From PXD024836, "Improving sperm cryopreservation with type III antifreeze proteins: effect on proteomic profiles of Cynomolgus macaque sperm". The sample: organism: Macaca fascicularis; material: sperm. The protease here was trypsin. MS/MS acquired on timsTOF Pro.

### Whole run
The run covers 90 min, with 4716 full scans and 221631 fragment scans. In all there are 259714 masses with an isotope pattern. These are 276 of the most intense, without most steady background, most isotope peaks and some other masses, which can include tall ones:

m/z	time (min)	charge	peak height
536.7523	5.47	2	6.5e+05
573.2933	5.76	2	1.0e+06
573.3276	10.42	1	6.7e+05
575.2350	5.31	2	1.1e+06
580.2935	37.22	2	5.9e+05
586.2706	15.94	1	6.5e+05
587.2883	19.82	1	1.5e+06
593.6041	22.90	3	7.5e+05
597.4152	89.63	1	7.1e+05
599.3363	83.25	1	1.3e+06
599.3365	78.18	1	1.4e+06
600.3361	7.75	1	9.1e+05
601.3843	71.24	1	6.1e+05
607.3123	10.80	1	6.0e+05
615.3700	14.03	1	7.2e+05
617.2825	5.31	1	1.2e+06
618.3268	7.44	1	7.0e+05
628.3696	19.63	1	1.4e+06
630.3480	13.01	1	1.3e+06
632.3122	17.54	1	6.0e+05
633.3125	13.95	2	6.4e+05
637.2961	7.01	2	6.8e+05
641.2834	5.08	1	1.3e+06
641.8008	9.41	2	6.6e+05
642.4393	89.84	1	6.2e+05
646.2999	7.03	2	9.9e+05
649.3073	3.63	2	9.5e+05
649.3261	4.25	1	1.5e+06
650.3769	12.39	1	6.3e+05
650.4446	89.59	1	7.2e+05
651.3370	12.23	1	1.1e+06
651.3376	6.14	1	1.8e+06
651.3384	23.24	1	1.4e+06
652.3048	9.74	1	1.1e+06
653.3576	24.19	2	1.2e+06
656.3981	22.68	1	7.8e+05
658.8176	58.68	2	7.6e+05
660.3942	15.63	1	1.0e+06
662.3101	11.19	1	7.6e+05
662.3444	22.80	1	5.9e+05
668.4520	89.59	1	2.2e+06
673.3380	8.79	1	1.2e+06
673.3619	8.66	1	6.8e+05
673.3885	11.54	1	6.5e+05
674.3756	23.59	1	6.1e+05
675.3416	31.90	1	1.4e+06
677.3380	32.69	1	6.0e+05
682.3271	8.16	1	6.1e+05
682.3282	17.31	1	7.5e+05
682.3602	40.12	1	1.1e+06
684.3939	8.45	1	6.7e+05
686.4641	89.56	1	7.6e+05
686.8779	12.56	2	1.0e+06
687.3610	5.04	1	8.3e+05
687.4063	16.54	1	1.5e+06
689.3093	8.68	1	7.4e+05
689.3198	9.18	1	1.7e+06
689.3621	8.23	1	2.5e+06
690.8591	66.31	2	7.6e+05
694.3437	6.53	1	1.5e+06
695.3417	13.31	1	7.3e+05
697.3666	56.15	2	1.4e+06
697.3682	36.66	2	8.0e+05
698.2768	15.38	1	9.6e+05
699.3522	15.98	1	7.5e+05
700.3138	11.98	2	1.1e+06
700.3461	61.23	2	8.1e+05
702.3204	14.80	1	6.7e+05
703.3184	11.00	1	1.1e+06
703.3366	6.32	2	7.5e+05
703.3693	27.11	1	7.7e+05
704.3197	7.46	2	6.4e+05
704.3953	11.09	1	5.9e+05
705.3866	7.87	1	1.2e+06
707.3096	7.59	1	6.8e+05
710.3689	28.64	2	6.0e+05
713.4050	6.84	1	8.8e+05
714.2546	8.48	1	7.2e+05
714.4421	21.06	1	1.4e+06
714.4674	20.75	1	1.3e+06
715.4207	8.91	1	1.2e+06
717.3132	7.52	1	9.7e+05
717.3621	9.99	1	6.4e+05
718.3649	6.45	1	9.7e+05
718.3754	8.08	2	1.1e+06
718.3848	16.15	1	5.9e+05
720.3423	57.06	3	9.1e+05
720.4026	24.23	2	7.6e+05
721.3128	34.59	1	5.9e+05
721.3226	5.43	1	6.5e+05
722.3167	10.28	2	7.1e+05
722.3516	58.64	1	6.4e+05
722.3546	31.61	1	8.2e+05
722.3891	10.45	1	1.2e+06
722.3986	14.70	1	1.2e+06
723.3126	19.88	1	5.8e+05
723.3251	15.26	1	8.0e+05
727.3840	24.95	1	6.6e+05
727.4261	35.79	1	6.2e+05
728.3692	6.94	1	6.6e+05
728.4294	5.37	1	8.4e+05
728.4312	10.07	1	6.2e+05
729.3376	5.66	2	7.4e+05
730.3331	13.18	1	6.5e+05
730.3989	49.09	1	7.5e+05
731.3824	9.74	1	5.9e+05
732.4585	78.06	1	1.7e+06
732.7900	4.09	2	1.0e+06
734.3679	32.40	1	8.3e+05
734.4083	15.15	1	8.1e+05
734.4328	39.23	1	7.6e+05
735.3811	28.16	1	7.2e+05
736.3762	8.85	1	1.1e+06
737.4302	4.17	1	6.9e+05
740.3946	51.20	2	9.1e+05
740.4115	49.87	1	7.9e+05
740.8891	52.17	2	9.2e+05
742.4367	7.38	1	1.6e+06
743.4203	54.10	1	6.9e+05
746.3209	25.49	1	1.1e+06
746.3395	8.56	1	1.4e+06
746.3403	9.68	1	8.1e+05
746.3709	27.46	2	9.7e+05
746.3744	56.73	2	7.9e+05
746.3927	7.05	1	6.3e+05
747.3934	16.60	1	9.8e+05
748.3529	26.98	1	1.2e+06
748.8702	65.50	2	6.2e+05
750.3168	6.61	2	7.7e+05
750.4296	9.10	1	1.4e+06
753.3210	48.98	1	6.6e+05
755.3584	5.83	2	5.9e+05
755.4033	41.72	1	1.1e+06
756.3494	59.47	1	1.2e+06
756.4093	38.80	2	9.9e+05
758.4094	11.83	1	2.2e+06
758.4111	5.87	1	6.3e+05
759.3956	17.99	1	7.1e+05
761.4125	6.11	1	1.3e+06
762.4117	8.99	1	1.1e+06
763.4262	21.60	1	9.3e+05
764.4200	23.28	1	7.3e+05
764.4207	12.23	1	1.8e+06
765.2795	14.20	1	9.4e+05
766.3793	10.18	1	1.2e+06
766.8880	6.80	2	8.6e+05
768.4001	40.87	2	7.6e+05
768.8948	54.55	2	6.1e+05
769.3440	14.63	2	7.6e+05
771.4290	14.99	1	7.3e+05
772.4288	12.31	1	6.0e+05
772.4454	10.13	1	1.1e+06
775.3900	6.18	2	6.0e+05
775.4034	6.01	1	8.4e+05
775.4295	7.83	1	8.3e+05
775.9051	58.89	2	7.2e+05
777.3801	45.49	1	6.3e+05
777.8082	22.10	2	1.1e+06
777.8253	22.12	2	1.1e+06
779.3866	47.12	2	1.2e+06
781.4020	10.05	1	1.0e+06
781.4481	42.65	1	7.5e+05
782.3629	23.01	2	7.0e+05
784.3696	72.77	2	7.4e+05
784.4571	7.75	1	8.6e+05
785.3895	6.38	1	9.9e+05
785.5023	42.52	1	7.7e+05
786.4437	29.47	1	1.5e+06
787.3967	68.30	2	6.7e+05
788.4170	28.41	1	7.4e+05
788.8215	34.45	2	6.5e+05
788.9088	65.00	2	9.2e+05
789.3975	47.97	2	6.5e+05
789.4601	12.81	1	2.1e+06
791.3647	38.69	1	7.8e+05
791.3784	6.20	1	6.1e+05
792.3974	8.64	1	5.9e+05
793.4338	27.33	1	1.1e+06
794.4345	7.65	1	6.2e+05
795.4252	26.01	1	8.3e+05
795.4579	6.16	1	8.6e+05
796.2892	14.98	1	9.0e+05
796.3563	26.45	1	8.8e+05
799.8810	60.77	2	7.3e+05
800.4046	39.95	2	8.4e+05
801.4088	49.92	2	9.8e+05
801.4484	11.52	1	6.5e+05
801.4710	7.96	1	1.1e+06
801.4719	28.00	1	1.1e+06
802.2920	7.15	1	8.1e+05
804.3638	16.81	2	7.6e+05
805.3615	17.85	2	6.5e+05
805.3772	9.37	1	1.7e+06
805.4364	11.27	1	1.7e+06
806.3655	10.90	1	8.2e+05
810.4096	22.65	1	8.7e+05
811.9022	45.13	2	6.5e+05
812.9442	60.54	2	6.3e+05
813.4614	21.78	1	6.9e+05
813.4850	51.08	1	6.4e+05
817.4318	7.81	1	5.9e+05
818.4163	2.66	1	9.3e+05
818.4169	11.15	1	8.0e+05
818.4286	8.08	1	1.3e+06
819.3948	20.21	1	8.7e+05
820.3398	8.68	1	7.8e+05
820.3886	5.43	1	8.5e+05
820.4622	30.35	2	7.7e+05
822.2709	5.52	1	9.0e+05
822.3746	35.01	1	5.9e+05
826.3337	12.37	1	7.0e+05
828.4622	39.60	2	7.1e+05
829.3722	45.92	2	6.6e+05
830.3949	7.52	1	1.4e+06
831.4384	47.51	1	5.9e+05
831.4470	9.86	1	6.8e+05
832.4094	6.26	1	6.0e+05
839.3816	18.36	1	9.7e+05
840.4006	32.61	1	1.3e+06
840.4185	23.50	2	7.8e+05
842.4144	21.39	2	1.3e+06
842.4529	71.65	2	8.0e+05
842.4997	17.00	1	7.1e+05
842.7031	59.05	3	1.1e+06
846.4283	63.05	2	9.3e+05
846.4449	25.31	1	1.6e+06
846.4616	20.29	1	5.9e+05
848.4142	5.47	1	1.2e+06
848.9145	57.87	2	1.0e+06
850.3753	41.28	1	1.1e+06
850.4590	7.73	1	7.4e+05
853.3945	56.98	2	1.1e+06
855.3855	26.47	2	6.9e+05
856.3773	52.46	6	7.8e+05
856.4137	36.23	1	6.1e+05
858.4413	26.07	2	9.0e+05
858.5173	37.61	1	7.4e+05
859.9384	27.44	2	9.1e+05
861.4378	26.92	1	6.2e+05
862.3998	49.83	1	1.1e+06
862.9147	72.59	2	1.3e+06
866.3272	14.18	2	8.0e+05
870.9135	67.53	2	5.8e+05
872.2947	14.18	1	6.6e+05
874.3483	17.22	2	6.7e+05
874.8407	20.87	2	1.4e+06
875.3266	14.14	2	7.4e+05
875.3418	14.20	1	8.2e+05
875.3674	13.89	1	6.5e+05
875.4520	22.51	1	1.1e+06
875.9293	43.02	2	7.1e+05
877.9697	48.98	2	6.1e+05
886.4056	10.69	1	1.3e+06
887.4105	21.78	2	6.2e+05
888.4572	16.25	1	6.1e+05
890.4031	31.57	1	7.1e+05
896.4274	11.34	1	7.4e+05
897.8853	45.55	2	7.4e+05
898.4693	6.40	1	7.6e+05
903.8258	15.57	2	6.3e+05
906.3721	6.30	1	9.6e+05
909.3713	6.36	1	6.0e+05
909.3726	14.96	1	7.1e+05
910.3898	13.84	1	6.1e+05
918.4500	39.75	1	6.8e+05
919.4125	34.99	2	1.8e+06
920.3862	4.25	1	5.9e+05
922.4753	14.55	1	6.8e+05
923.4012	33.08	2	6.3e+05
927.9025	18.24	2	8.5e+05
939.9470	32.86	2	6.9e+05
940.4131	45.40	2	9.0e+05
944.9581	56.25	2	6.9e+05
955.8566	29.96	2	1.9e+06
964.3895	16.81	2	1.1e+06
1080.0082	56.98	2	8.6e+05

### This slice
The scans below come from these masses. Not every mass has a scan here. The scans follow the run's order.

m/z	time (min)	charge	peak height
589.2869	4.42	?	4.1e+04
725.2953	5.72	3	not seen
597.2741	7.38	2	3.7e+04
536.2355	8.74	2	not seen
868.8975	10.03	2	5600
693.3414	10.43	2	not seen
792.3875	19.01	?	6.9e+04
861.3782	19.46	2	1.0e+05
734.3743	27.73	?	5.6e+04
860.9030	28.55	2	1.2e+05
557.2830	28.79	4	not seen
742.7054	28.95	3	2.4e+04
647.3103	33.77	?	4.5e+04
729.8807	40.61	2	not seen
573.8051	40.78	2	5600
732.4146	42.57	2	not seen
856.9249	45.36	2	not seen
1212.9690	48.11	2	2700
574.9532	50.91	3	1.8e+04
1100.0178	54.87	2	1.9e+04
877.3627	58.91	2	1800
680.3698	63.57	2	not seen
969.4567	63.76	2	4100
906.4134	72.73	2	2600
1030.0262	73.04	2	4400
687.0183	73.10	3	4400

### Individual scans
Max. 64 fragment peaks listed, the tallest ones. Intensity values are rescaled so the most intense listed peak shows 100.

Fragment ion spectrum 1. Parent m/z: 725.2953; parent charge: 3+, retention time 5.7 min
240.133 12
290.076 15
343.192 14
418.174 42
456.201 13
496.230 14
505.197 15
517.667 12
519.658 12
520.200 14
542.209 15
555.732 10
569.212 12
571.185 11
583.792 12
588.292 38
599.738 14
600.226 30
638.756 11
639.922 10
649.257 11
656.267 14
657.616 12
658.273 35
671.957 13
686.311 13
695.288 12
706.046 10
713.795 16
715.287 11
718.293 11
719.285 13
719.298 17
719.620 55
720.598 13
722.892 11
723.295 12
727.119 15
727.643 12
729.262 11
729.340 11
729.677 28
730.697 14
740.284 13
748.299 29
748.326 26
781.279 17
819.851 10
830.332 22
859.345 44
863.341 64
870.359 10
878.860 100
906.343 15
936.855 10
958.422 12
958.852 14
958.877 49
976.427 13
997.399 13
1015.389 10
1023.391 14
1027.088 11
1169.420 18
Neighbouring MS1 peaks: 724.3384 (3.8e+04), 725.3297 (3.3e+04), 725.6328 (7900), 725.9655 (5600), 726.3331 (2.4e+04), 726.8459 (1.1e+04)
Likeliest peptide: KEC(cam)PPSC(cam)HSDIDC(cam)PQTDK
Conf.: confident
Explained peaks: 588.29 = y5, 748.33 = y6, 863.34 = y7, 976.43 = y8, 658.27 = y11++, 830.33 = y14++, 878.86 = y15++, 958.88 = y16++, 1023.39 = y17++, 418.17 = b3, 859.35 = b7, 542.21 = b9++, 599.74 = b10++, 656.27 = b11++, 713.80 = b12++, 906.34 = b15++, 958.42 = y8-H2O, 870.36 = y15-NH3++, 240.13 = b2-H2O, 719.30 = precursor-H2O+++, 719.62 = precursor-NH3+++, 290.08 = int(EC(cam)), 569.21 = int(PSC(cam)HS)

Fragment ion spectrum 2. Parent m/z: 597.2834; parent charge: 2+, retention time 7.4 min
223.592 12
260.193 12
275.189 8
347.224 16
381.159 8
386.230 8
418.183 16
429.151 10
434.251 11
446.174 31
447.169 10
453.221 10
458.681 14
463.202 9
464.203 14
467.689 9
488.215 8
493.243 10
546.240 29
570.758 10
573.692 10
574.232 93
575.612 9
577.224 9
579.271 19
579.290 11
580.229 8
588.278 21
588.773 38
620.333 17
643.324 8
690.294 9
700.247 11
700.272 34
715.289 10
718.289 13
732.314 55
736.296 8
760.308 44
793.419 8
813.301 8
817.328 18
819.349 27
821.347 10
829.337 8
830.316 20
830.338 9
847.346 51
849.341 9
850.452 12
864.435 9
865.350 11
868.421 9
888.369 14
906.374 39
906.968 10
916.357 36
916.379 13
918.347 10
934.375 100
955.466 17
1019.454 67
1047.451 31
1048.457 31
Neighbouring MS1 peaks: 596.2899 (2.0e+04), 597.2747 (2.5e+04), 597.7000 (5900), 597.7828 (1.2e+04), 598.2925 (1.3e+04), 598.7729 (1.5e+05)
Likeliest peptide: RC(cam)EQWSSLK
Conf.: confident
Explained peaks: 260.19 = y2, 347.22 = y3, 434.25 = y4, 620.33 = y5, 446.17 = b3, 574.23 = b4, 760.31 = b5, 847.35 = b6, 934.38 = b7, 467.69 = b7++, 1047.45 = b8, 1019.45 = y8-H2O, 429.15 = b3-NH3, 829.34 = b6-H2O, 830.32 = b6-NH3, 916.36 = b7-H2O, 458.68 = b7-H2O++, 418.18 = a3, 546.24 = a4, 732.31 = a5, 819.35 = a6, 906.37 = a7, 588.28 = precursor-H2O++, 588.77 = precursor-NH3++, 1048.46 = b8 M+1

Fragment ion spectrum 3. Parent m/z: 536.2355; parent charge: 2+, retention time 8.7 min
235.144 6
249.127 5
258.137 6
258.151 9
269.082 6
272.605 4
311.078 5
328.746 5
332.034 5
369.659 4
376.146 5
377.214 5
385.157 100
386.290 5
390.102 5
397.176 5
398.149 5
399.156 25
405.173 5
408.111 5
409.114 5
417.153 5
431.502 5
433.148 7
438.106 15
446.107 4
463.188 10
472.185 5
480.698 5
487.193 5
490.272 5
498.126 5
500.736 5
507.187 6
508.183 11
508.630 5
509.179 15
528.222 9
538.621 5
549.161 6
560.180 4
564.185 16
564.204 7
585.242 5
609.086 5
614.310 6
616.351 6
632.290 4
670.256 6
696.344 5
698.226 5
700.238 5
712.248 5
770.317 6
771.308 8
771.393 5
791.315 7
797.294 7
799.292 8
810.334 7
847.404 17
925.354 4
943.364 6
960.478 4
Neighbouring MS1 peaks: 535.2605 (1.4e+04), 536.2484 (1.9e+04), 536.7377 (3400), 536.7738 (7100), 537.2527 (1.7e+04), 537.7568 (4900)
Likeliest peptide: unknown

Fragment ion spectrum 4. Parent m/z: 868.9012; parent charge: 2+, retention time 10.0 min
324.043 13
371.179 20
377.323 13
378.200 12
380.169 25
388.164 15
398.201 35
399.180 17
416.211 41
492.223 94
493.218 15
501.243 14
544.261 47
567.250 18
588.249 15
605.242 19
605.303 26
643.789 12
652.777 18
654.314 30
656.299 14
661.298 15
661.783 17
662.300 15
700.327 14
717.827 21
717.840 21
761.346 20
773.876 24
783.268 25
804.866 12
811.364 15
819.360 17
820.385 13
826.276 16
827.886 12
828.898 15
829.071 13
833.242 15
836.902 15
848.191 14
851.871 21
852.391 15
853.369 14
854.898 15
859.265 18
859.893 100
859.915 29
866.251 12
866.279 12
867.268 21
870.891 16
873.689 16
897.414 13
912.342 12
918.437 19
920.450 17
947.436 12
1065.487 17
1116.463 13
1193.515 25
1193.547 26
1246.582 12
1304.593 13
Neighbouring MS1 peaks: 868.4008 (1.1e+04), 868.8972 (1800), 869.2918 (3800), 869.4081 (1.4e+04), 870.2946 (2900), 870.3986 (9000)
Likeliest peptide: QSSIQQM(ox)QNAIDTEK
Conf.: confident
Explained peaks: 492.22 = y4, 605.30 = y5, 918.44 = y8, 1065.49 = y9, 1193.55 = y10, 661.30 = y11++, 717.84 = y12++, 761.35 = y13++, 804.87 = y14++, 416.21 = b4, 544.26 = b5, 819.36 = b7, 947.44 = b8, 1304.59 = y11-NH3, 652.78 = y11-NH3++, 398.20 = b4-H2O, 399.18 = b4-NH3, 654.31 = b6-H2O, 836.90 = precursor-CH4SO++, 859.92 = precursor-H2O++

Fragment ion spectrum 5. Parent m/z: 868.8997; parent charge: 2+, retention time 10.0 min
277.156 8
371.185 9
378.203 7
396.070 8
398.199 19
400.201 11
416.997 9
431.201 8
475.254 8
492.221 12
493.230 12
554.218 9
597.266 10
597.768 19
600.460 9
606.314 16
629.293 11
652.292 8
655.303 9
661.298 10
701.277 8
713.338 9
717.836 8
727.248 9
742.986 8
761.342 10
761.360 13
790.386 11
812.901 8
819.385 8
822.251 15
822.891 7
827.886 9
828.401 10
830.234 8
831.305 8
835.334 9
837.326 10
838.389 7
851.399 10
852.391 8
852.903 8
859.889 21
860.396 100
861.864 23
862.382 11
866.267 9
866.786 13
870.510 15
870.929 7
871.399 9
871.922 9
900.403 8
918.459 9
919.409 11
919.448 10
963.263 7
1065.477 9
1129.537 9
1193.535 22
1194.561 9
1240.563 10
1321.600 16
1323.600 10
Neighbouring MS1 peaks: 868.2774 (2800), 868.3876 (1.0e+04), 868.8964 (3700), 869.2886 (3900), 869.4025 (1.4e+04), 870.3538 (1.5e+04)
Same precursor as scan 4 and at about the same time. Recurring here: that scan's y4, y9, y10, y11++, y12++ and y13++.
Likeliest peptide: QSSIQQM(ox)QNAIDTEK
Conf.: confident
Explained peaks: 492.22 = y4, 790.39 = y7, 918.46 = y8, 1065.48 = y9, 1193.54 = y10, 597.27 = y10++, 1321.60 = y11, 661.30 = y11++, 717.84 = y12++, 761.36 = y13++, 1129.54 = y10-CH4SO, 652.29 = y11-H2O++, 398.20 = b4-H2O, 655.30 = b6-NH3, 859.89 = precursor-H2O++, 860.40 = precursor-NH3++

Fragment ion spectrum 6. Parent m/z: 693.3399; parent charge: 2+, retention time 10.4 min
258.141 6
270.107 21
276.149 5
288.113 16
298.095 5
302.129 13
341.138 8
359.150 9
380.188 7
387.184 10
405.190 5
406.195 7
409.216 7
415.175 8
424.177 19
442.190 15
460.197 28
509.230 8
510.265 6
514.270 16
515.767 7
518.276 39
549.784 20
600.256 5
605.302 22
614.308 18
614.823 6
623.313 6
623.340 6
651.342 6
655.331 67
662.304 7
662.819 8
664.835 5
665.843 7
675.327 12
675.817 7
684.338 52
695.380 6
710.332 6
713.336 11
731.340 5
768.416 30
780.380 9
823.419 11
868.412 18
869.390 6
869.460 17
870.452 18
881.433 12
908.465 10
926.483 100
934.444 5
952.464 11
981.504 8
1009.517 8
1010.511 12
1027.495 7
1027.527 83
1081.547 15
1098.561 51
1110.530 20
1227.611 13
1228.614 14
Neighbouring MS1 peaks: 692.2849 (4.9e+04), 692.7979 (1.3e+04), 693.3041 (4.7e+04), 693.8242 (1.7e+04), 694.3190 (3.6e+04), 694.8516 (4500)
Likeliest peptide: GTEATGTLHLEEK
Conf.: confident
Explained peaks: 276.15 = y2, 405.19 = y3, 518.28 = y4, 655.33 = y5, 768.42 = y6, 869.46 = y7, 926.48 = y8, 1027.53 = y9, 514.27 = y9++, 1098.56 = y10, 549.78 = y10++, 1227.61 = y11, 614.31 = y11++, 664.84 = y12++, 288.11 = b3, 359.15 = b4, 460.20 = b5, 731.34 = b8, 868.41 = b9, 981.50 = b10, 1110.53 = b11, 258.14 = y2-H2O, 387.18 = y3-H2O, 908.47 = y8-H2O, 1009.52 = y9-H2O, 1010.51 = y9-NH3, 1081.55 = y10-NH3, 605.30 = y11-H2O++, 270.11 = b3-H2O, 341.14 = b4-H2O, 442.19 = b5-H2O, 600.26 = b7-H2O, 713.34 = b8-H2O, 684.34 = precursor-H2O++, 302.13 = int(TEA), 380.19 = int(HLE), 409.22 = int(GTLH), 509.23 = int(HLEE), 1228.61 = y11 M+1

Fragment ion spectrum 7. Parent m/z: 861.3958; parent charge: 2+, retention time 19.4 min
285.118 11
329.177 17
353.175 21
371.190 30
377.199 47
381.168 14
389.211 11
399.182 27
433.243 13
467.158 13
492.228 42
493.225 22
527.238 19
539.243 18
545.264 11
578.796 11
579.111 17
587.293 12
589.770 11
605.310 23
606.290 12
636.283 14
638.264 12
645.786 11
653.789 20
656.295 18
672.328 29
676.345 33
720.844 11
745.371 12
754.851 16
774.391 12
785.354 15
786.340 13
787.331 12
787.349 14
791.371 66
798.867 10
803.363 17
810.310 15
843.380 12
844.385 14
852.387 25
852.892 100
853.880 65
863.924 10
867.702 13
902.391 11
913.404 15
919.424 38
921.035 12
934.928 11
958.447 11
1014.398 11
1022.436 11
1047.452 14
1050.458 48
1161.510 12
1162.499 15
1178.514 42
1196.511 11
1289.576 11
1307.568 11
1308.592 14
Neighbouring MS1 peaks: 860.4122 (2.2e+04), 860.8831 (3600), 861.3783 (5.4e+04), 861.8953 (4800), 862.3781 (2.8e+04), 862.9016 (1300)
Compared with scan 5, this peptide measures about 15.01 Da lighter. The peaks in common include that scan's y4. Shifted by that mass, divided by the ion's charge: scan 5's y9 to 1050.46, y10 to 1178.51, y10++ to 589.77, y11++ to 653.79.
Likeliest peptide: QSSIQQMQN(deam)AIDTEK
Conf.: confident
Explained peaks: 377.20 = y3, 492.23 = y4, 605.31 = y5, 676.35 = y6, 791.37 = y7, 919.42 = y8, 1050.46 = y9, 1178.51 = y10, 589.77 = y10++, 653.79 = y11++, 672.33 = b6, 803.36 = b7, 587.29 = y5-H2O, 902.39 = y8-NH3, 1161.51 = y10-NH3, 1289.58 = y11-NH3, 285.12 = b3-H2O, 399.18 = b4-NH3, 527.24 = b5-NH3, 785.35 = b7-H2O, 786.34 = b7-NH3, 913.40 = b8-H2O, 852.39 = precursor-H2O++, 852.89 = precursor-NH3++, 329.18 = int(SIQ)

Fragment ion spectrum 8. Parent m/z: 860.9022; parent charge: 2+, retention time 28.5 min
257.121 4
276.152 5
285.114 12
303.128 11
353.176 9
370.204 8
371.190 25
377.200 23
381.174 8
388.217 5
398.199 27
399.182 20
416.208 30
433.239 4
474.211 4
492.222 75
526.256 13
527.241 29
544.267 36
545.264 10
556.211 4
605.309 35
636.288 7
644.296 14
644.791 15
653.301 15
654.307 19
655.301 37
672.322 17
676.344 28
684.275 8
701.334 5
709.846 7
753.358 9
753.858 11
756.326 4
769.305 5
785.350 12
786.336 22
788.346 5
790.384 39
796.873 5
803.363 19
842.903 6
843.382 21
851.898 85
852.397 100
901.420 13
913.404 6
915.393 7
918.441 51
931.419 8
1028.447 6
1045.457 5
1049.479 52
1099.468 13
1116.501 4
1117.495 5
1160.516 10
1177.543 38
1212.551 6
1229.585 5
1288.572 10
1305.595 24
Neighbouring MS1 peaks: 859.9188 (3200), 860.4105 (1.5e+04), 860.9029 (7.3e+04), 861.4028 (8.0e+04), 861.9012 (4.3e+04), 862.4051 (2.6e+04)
Against scan 7, this peptide measures about 0.99 Da lighter. The peaks in common include that scan's b6, b7, y3, y4, y5 and y6. Moved by the same mass, divided by the ion's charge: scan 7's y7 to 790.38, y8 to 918.44, y9 to 1049.48, y10 to 1177.54, y11++ to 653.30.
Likeliest peptide: QSSIQQMQNAIDTEK
Conf.: confident
Explained peaks: 276.15 = y2, 377.20 = y3, 492.22 = y4, 605.31 = y5, 676.34 = y6, 790.38 = y7, 918.44 = y8, 1049.48 = y9, 1177.54 = y10, 1305.60 = y11, 653.30 = y11++, 709.85 = y12++, 753.36 = y13++, 796.87 = y14++, 303.13 = b3, 416.21 = b4, 544.27 = b5, 672.32 = b6, 803.36 = b7, 931.42 = b8, 1045.46 = b9, 1116.50 = b10, 1229.59 = b11, 474.21 = y4-H2O, 901.42 = y8-NH3, 1160.52 = y10-NH3, 1288.57 = y11-NH3, 644.30 = y11-H2O++, 644.79 = y11-NH3++, 701.33 = y12-NH3++, 285.11 = b3-H2O, 398.20 = b4-H2O, 399.18 = b4-NH3, 526.26 = b5-H2O, 527.24 = b5-NH3, 654.31 = b6-H2O, 655.30 = b6-NH3, 785.35 = b7-H2O, 786.34 = b7-NH3, 913.40 = b8-H2O, 1028.45 = b9-NH3, 1099.47 = b10-NH3, 1212.55 = b11-NH3, 388.22 = a4, 851.90 = precursor-H2O++, 852.40 = precursor-NH3++, 257.12 = int(QQ), 370.20 = int(IQQ), 753.86 = y13++ M+1, 1117.50 = b10 M+1

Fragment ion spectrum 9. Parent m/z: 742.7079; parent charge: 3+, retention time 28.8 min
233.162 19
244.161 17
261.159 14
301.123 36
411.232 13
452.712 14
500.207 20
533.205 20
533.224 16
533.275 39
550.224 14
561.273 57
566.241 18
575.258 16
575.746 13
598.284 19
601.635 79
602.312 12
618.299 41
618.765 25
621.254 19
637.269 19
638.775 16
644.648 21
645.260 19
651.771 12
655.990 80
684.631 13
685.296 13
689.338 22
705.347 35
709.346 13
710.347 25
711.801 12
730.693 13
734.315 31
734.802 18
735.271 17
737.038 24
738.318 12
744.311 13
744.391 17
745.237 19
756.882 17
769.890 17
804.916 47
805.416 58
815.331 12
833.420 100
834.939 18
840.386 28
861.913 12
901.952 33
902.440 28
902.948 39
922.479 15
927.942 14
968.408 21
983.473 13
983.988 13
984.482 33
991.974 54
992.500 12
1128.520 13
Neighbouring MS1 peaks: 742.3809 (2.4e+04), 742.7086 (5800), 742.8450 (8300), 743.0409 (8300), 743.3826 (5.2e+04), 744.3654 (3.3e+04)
Likeliest peptide: LFYHGPGNLGIRPDQTSEPK
Conf.: probable
Explained peaks: 244.16 = y2, 689.34 = y6, 804.92 = y15++, 901.95 = y17++, 601.64 = y17+++, 983.47 = y18++, 655.99 = y18+++, 261.16 = b2, 561.27 = b4, 618.30 = b5, 833.42 = b15++, 991.97 = b18++, 233.16 = a2, 737.04 = precursor-NH3+++, 805.42 = y15++ M+1

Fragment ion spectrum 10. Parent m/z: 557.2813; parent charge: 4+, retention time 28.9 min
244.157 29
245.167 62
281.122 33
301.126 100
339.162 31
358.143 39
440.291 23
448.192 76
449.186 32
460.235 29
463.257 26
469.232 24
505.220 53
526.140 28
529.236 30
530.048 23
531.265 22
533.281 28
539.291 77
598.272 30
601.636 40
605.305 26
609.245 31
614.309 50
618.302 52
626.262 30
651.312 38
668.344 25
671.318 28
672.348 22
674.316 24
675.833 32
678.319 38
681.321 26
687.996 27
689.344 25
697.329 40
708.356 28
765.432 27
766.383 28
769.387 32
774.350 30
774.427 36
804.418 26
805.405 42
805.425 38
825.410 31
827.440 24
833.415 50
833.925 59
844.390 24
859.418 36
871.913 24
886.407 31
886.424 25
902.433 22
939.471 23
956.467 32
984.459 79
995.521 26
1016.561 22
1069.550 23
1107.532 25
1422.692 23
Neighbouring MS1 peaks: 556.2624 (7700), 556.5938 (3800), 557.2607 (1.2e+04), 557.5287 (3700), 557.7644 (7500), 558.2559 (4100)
The same neutral mass as scan 9, at another charge and at about the same time. The peaks in common include that scan's b5, b15++, y6 and y17+++.
Likeliest peptide: LFYHGPGNLGIRPDQTSEPK
Conf.: probable
Explained peaks: 460.24 = y4, 689.34 = y6, 614.31 = y11++, 601.64 = y17+++, 618.30 = b5, 886.42 = b8, 769.39 = b14++, 833.42 = b15++, 671.32 = y6-H2O, 605.31 = y11-H2O++, 697.33 = b6-H2O

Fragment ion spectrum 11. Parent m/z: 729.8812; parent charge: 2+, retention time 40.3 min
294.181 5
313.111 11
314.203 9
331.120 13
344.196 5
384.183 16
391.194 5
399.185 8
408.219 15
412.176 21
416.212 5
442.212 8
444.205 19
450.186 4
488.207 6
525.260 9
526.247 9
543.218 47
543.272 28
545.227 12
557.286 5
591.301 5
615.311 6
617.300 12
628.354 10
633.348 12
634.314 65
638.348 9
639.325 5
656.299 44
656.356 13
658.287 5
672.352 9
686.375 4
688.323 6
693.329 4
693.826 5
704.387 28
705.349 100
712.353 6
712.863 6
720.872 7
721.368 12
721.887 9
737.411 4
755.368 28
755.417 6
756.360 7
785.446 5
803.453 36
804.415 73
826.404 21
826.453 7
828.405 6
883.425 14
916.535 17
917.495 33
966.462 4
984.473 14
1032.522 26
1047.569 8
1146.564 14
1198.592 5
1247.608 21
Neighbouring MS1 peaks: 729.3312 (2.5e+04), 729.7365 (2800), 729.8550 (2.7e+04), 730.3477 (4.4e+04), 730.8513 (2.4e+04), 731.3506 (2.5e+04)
Likeliest peptide: QS(-h2o)DVMIVAGTLTNK
Conf.: possible
Other candidates: QSD(-h2o)VMIVAGTLTNK [unlikely]
The site of the modification is ambiguous.
Explained peaks, assuming the first: 633.35 = y6, 704.39 = y7, 803.45 = y8, 916.54 = y9, 1047.57 = y10, 313.11 = b3, 412.18 = b4, 543.22 = b5, 656.30 = b6, 755.37 = b7, 826.40 = b8, 883.43 = b9, 984.47 = b10, 1198.59 = b12, 686.38 = y7-H2O, 785.45 = y8-H2O, 966.46 = b10-H2O, 384.18 = a4, 720.87 = precursor-H2O++, 721.37 = precursor-NH3++, 344.20 = int(VMI)

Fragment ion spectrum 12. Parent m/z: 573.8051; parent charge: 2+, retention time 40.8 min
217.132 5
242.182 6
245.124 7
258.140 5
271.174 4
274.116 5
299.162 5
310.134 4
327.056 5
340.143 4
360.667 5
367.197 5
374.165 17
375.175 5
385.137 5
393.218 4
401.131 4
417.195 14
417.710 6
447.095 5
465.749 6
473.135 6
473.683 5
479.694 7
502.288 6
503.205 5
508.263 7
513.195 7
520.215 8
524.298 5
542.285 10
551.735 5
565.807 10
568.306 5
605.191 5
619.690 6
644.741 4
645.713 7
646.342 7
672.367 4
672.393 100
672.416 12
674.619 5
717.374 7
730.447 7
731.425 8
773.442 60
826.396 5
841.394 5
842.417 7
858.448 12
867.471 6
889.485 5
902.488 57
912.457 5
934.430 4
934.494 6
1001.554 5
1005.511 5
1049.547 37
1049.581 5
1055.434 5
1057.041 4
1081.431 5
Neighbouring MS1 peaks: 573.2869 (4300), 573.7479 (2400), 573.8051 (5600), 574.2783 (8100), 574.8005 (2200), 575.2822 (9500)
Likeliest peptide: PFETPLSSLR
Conf.: likely
Explained peaks: 672.39 = y6, 773.44 = y7, 902.49 = y8, 1049.55 = y9, 245.12 = b2, 374.17 = b3, 271.17 = y2-NH3, 841.39 = b8-H2O, 217.13 = a2

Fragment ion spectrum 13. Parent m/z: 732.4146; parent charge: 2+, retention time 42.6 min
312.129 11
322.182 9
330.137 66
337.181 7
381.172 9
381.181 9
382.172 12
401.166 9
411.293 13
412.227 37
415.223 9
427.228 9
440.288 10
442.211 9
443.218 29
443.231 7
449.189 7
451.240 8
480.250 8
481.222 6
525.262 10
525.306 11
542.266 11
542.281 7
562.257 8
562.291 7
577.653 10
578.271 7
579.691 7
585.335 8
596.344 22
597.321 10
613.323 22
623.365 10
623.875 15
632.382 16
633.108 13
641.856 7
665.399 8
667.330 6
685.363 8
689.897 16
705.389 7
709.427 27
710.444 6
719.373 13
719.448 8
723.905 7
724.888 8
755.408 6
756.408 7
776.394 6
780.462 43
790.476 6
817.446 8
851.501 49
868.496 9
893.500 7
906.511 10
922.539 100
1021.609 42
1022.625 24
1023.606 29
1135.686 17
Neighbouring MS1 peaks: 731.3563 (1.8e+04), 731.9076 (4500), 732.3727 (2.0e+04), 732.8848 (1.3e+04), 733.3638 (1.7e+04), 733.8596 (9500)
Likeliest peptide: SNQLVAAALALHQK
Conf.: confident
Explained peaks: 412.23 = y3, 525.31 = y4, 596.34 = y5, 709.43 = y6, 780.46 = y7, 851.50 = y8, 922.54 = y9, 1021.61 = y10, 330.14 = b3, 443.22 = b4, 542.28 = b5, 613.32 = b6, 755.41 = b8, 623.37 = y12-NH3++, 312.13 = b3-H2O, 525.26 = b5-NH3, 667.33 = b7-NH3, 415.22 = a4, 723.91 = precursor-NH3++, 322.18 = int(ALH)

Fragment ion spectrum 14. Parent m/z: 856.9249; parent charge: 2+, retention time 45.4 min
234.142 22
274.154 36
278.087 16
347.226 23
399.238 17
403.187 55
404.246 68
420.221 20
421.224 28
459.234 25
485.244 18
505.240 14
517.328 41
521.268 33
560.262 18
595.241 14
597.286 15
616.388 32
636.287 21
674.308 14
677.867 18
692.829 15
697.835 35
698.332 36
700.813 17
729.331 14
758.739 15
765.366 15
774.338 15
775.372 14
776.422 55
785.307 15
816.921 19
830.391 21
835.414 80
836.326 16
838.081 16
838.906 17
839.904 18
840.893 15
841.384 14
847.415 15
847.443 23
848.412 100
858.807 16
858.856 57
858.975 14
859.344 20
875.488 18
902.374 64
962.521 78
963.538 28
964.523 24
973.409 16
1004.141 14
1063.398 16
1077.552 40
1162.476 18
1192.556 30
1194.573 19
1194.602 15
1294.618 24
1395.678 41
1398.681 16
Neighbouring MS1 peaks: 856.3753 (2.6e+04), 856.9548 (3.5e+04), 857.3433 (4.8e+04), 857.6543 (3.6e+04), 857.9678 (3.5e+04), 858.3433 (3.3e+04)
Likeliest peptide: K(carb)FTTDDSVC(cam)VLGISK
Conf.: probable
Explained peaks: 234.14 = y2, 347.23 = y3, 404.25 = y4, 517.33 = y5, 616.39 = y6, 776.42 = y7, 875.49 = y8, 962.52 = y9, 1077.55 = y10, 1192.56 = y11, 697.84 = y13++, 420.22 = b3, 521.27 = b4, 636.29 = b5, 403.19 = b3-NH3, 848.41 = precursor-NH3++, 698.33 = y13++ M+1

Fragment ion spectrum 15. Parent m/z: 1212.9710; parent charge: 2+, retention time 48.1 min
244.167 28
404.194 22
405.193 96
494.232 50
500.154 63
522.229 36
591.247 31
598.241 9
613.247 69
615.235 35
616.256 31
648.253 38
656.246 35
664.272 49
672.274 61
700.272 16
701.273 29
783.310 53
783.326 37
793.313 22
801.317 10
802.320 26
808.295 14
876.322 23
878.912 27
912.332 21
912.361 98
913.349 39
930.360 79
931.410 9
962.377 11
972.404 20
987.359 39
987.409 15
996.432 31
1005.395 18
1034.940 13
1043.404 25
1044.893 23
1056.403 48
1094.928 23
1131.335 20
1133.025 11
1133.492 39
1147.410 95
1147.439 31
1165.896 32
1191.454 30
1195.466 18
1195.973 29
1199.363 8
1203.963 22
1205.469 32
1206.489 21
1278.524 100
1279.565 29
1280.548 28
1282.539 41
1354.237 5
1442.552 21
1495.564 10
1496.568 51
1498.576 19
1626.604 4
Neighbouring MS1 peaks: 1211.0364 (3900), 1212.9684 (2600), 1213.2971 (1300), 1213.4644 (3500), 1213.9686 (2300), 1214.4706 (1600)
Likeliest peptide: C(pyrocam)PVC(cam)LSTEGC(cam)PEGTTEEMC(cam)PK
Conf.: likely
Explained peaks: 244.17 = y2, 404.19 = y3, 664.27 = y5, 793.31 = y6, 591.25 = y10++, 1278.52 = y11, 1495.56 = y13, 1043.40 = y18++, 500.15 = b4, 613.25 = b5, 700.27 = b6, 801.32 = b7, 930.36 = b8, 1147.41 = b10, 783.31 = b7-H2O, 912.36 = b8-H2O, 672.27 = a6, 1203.96 = precursor-H2O++

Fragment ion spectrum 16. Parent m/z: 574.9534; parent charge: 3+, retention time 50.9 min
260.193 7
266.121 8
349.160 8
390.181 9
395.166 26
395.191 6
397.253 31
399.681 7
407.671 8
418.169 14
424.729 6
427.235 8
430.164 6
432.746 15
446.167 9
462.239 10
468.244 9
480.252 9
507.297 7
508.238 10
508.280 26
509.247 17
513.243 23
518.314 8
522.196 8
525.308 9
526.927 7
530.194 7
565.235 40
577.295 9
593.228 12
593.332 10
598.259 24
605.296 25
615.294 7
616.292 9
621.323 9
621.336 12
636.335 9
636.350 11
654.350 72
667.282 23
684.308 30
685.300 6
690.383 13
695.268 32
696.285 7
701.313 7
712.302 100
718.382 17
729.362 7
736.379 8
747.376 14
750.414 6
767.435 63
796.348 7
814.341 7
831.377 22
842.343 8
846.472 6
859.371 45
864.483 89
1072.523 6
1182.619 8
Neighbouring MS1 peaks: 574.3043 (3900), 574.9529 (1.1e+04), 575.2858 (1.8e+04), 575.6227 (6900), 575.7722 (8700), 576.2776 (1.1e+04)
Likeliest peptide: FFT(-h2o)YGNFPLEQHLK
Conf.: probable
Explained peaks: 260.19 = y2, 397.25 = y3, 525.31 = y4, 654.35 = y5, 767.44 = y6, 864.48 = y7, 432.75 = y7++, 1182.62 = y10, 598.26 = b5, 712.30 = b6, 859.37 = b7, 507.30 = y4-H2O, 508.28 = y4-NH3, 636.34 = y5-H2O, 750.41 = y6-NH3, 846.47 = y7-H2O, 695.27 = b6-NH3, 842.34 = b7-NH3, 684.31 = a6, 831.38 = a7, 266.12 = int(QH), 395.17 = int(EQH), 418.17 = int(T(-h2o)YGN), 468.24 = int(PLEQ), 605.30 = int(PLEQH), 718.38 = int(PLEQHL)

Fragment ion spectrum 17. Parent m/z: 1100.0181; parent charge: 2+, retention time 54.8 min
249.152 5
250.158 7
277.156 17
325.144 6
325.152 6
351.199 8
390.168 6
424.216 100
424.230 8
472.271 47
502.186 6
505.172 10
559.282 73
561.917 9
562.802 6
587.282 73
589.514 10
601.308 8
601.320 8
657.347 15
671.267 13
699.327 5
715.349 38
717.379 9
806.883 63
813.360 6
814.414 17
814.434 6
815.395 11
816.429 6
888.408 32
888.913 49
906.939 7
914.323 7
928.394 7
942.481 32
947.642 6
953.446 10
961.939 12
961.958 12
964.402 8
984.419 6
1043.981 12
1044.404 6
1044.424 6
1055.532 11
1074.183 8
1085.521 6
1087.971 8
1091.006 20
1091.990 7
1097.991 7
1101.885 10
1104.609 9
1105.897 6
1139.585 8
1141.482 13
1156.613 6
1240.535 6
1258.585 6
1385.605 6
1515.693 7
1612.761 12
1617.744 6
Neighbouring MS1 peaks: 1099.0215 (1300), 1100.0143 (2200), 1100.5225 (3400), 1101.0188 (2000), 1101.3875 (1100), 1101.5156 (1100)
Likeliest peptide: IYFYPEDDTIQVNEPEVK
Conf.: confident
Explained peaks: 472.27 = y4, 601.32 = y5, 715.35 = y6, 814.43 = y7, 942.48 = y8, 1156.61 = y10, 1515.69 = y13, 1612.76 = y14, 806.88 = y14++, 888.41 = y15++, 961.96 = y16++, 277.16 = b2, 424.23 = b3, 587.28 = b4, 813.36 = b6, 928.39 = b7, 1385.61 = b11, 1139.59 = y10-NH3, 953.45 = y16-NH3++, 1091.01 = precursor-H2O++, 888.91 = y15++ M+1

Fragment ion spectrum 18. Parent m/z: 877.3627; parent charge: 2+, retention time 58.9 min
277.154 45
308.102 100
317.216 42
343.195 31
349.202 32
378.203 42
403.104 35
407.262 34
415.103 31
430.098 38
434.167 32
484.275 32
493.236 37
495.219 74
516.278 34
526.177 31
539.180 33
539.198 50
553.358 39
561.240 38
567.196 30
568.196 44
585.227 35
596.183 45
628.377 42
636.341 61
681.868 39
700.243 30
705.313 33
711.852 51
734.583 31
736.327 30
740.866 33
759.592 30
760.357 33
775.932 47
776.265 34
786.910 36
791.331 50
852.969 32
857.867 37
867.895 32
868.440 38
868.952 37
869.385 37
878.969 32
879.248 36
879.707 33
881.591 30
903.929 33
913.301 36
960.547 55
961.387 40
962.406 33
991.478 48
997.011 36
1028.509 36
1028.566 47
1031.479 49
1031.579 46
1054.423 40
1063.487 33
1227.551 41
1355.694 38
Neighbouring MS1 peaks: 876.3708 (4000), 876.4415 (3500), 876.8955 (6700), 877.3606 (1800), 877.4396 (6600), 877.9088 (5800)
Likeliest peptide: FC(cam)MQC(cam)WSEYLTTK
Conf.: probable
Explained peaks: 349.20 = y3, 308.10 = b2, 567.20 = b4, 913.30 = b6

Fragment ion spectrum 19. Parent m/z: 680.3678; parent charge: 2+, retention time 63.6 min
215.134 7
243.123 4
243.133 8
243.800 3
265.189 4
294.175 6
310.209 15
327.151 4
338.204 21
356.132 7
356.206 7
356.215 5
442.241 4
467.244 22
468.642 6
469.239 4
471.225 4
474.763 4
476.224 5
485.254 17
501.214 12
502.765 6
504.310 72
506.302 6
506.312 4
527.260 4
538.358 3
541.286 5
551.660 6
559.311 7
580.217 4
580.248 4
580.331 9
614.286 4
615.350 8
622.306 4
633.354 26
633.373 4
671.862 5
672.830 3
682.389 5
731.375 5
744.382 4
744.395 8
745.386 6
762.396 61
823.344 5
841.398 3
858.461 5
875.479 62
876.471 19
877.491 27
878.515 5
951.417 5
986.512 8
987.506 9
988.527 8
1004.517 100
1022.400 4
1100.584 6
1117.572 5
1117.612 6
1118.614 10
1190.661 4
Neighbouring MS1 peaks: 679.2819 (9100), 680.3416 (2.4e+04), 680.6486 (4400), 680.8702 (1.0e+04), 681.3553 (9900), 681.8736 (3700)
Likeliest peptide: ELLEIEEPLFK
Conf.: confident
Explained peaks: 294.18 = y2, 504.31 = y4, 633.35 = y5, 762.40 = y6, 875.48 = y7, 1004.52 = y8, 502.77 = y8++, 1117.61 = y9, 559.31 = y9++, 243.13 = b2, 356.22 = b3, 485.25 = b4, 615.35 = y5-H2O, 744.40 = y6-H2O, 745.39 = y6-NH3, 858.46 = y7-NH3, 986.51 = y8-H2O, 987.51 = y8-NH3, 1100.58 = y9-NH3, 338.20 = b3-H2O, 467.24 = b4-H2O, 580.33 = b5-H2O, 215.13 = a2, 671.86 = precursor-NH3++, 501.21 = int(EIEE)

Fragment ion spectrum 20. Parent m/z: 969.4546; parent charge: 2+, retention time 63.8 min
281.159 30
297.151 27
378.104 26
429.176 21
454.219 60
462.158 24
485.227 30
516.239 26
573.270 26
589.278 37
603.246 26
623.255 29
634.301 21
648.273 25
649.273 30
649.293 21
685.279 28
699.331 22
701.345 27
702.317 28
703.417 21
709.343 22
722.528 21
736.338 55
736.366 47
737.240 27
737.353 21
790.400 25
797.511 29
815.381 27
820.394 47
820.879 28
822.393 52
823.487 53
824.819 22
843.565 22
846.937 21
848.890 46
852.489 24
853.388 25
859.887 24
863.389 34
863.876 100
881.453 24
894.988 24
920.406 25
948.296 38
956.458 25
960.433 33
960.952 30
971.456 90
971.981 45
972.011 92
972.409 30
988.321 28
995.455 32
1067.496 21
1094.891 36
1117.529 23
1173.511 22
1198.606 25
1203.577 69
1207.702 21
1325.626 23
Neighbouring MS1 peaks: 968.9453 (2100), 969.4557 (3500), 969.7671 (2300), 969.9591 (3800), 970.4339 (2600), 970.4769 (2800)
Likeliest peptide: VLNN(deam)MEIGASLFDEEGAK
Conf.: unlikely
Other candidates: VLN(deam)NMEIGASLFDEEGAK [unlikely]
The site of the modification is ambiguous.
Explained peaks, assuming the first: 648.27 = y6, 995.46 = y9, 863.39 = y16++, 573.27 = b5, 702.32 = b6, 815.38 = b7, 516.24 = y5-NH3, 685.28 = b6-NH3, 960.43 = precursor-H2O++, 960.95 = precursor-NH3++

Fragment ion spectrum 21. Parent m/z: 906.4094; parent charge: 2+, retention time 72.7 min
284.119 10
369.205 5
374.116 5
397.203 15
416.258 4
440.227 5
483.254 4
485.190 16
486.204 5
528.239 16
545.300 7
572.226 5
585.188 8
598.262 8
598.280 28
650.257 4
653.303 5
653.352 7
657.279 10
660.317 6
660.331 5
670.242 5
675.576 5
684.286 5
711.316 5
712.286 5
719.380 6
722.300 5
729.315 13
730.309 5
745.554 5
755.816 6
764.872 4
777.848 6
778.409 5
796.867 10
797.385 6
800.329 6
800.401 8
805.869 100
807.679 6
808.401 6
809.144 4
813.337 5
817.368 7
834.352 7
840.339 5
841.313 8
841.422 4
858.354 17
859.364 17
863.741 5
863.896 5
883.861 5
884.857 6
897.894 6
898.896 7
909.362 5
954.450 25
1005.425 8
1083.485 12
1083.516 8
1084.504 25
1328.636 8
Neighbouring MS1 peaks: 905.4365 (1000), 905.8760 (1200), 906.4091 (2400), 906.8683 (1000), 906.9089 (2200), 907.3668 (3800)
Likeliest peptide: SNPGELMEFFDEQIR
Conf.: confident
Explained peaks: 416.26 = y3, 545.30 = y4, 660.33 = y5, 954.45 = y7, 1083.52 = y8, 805.87 = y13++, 485.19 = b5, 598.28 = b6, 729.32 = b7, 858.35 = b8, 1005.43 = b9, 796.87 = y13-H2O++, 711.32 = b7-H2O, 712.29 = b7-NH3, 840.34 = b8-H2O, 897.89 = precursor-NH3++, 284.12 = int(PGE), 397.20 = int(PGEL), 859.36 = b8 M+1

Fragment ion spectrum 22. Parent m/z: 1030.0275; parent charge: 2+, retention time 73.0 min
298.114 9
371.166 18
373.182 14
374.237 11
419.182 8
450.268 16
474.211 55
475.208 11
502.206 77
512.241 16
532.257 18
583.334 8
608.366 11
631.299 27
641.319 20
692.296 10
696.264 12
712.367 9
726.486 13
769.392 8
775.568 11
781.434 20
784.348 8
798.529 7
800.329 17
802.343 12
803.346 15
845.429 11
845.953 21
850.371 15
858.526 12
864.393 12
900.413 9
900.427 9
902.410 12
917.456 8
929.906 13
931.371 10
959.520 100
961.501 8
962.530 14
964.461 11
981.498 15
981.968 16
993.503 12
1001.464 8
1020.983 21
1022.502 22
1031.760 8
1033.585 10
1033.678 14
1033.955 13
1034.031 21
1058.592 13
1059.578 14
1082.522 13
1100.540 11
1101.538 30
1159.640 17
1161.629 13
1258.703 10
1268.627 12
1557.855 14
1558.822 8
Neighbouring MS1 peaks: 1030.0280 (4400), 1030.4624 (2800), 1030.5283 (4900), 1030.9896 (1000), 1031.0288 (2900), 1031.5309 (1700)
Likeliest peptide: PSWMPTTVTVPAGFTLPTR
Conf.: probable
Explained peaks: 959.52 = y9, 1058.59 = y10, 1159.64 = y11, 1258.70 = y12, 1557.86 = y15, 981.50 = y18++, 371.17 = b3, 502.21 = b4, 900.43 = b8, 1001.46 = b9, 1100.54 = b10, 1268.63 = b12, 845.43 = y8-NH3, 1082.52 = b10-H2O, 474.21 = a4, 373.18 = int(PAGF)

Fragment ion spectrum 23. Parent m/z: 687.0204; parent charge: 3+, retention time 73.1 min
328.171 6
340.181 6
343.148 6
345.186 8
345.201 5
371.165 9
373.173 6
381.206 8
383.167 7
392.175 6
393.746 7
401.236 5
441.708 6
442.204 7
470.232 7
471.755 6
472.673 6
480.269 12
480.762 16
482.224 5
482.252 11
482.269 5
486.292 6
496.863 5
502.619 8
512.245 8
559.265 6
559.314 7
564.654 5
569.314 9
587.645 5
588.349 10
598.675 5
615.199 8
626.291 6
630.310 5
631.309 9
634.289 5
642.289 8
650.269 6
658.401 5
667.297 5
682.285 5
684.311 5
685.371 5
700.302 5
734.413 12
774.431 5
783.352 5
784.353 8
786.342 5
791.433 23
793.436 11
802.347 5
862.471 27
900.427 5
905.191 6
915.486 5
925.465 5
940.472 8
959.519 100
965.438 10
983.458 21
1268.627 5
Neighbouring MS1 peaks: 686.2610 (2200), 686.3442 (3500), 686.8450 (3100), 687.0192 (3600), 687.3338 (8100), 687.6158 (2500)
The same neutral mass as scan 22, in a different charge state and at about the same time. Recurring here: scan 22's b3, b8, b12 and y9.
Likeliest peptide: PSWMPTTVTVPAGFTLPTR
Conf.: probable
Explained peaks: 486.29 = y4, 734.41 = y6, 791.43 = y7, 862.47 = y8, 959.52 = y9, 480.27 = y9++, 371.17 = b3, 700.30 = b6, 900.43 = b8, 1268.63 = b12, 471.76 = y9-NH3++, 682.29 = b6-H2O, 783.35 = b7-H2O, 983.46 = b9-H2O, 401.24 = int(TVTV)

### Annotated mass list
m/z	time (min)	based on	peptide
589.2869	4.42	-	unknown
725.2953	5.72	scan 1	KEC(cam)PPSC(cam)HSDIDC(cam)PQTDK
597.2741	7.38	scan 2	RC(cam)EQWSSLK
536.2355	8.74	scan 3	unknown
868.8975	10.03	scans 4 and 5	QSSIQQM(ox)QNAIDTEK
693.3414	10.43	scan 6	GTEATGTLHLEEK
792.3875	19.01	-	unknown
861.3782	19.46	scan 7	QSSIQQMQN(deam)AIDTEK
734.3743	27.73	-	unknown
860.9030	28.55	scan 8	QSSIQQMQNAIDTEK
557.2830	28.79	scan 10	LFYHGPGNLGIRPDQTSEPK
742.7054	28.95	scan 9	LFYHGPGNLGIRPDQTSEPK
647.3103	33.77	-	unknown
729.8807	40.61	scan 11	QS(-h2o)DVMIVAGTLTNK (only a guess)
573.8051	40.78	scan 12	PFETPLSSLR (uncertain)
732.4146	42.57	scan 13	SNQLVAAALALHQK
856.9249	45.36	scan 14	K(carb)FTTDDSVC(cam)VLGISK
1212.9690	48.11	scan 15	C(pyrocam)PVC(cam)LSTEGC(cam)PEGTTEEMC(cam)PK (uncertain)
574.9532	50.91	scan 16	FFT(-h2o)YGNFPLEQHLK
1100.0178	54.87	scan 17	IYFYPEDDTIQVNEPEVK
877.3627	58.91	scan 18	FC(cam)MQC(cam)WSEYLTTK
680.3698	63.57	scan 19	ELLEIEEPLFK
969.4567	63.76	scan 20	VLNN(deam)MEIGASLFDEEGAK (only a guess)
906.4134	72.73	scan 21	SNPGELMEFFDEQIR
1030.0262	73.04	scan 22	PSWMPTTVTVPAGFTLPTR
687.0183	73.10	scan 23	PSWMPTTVTVPAGFTLPTR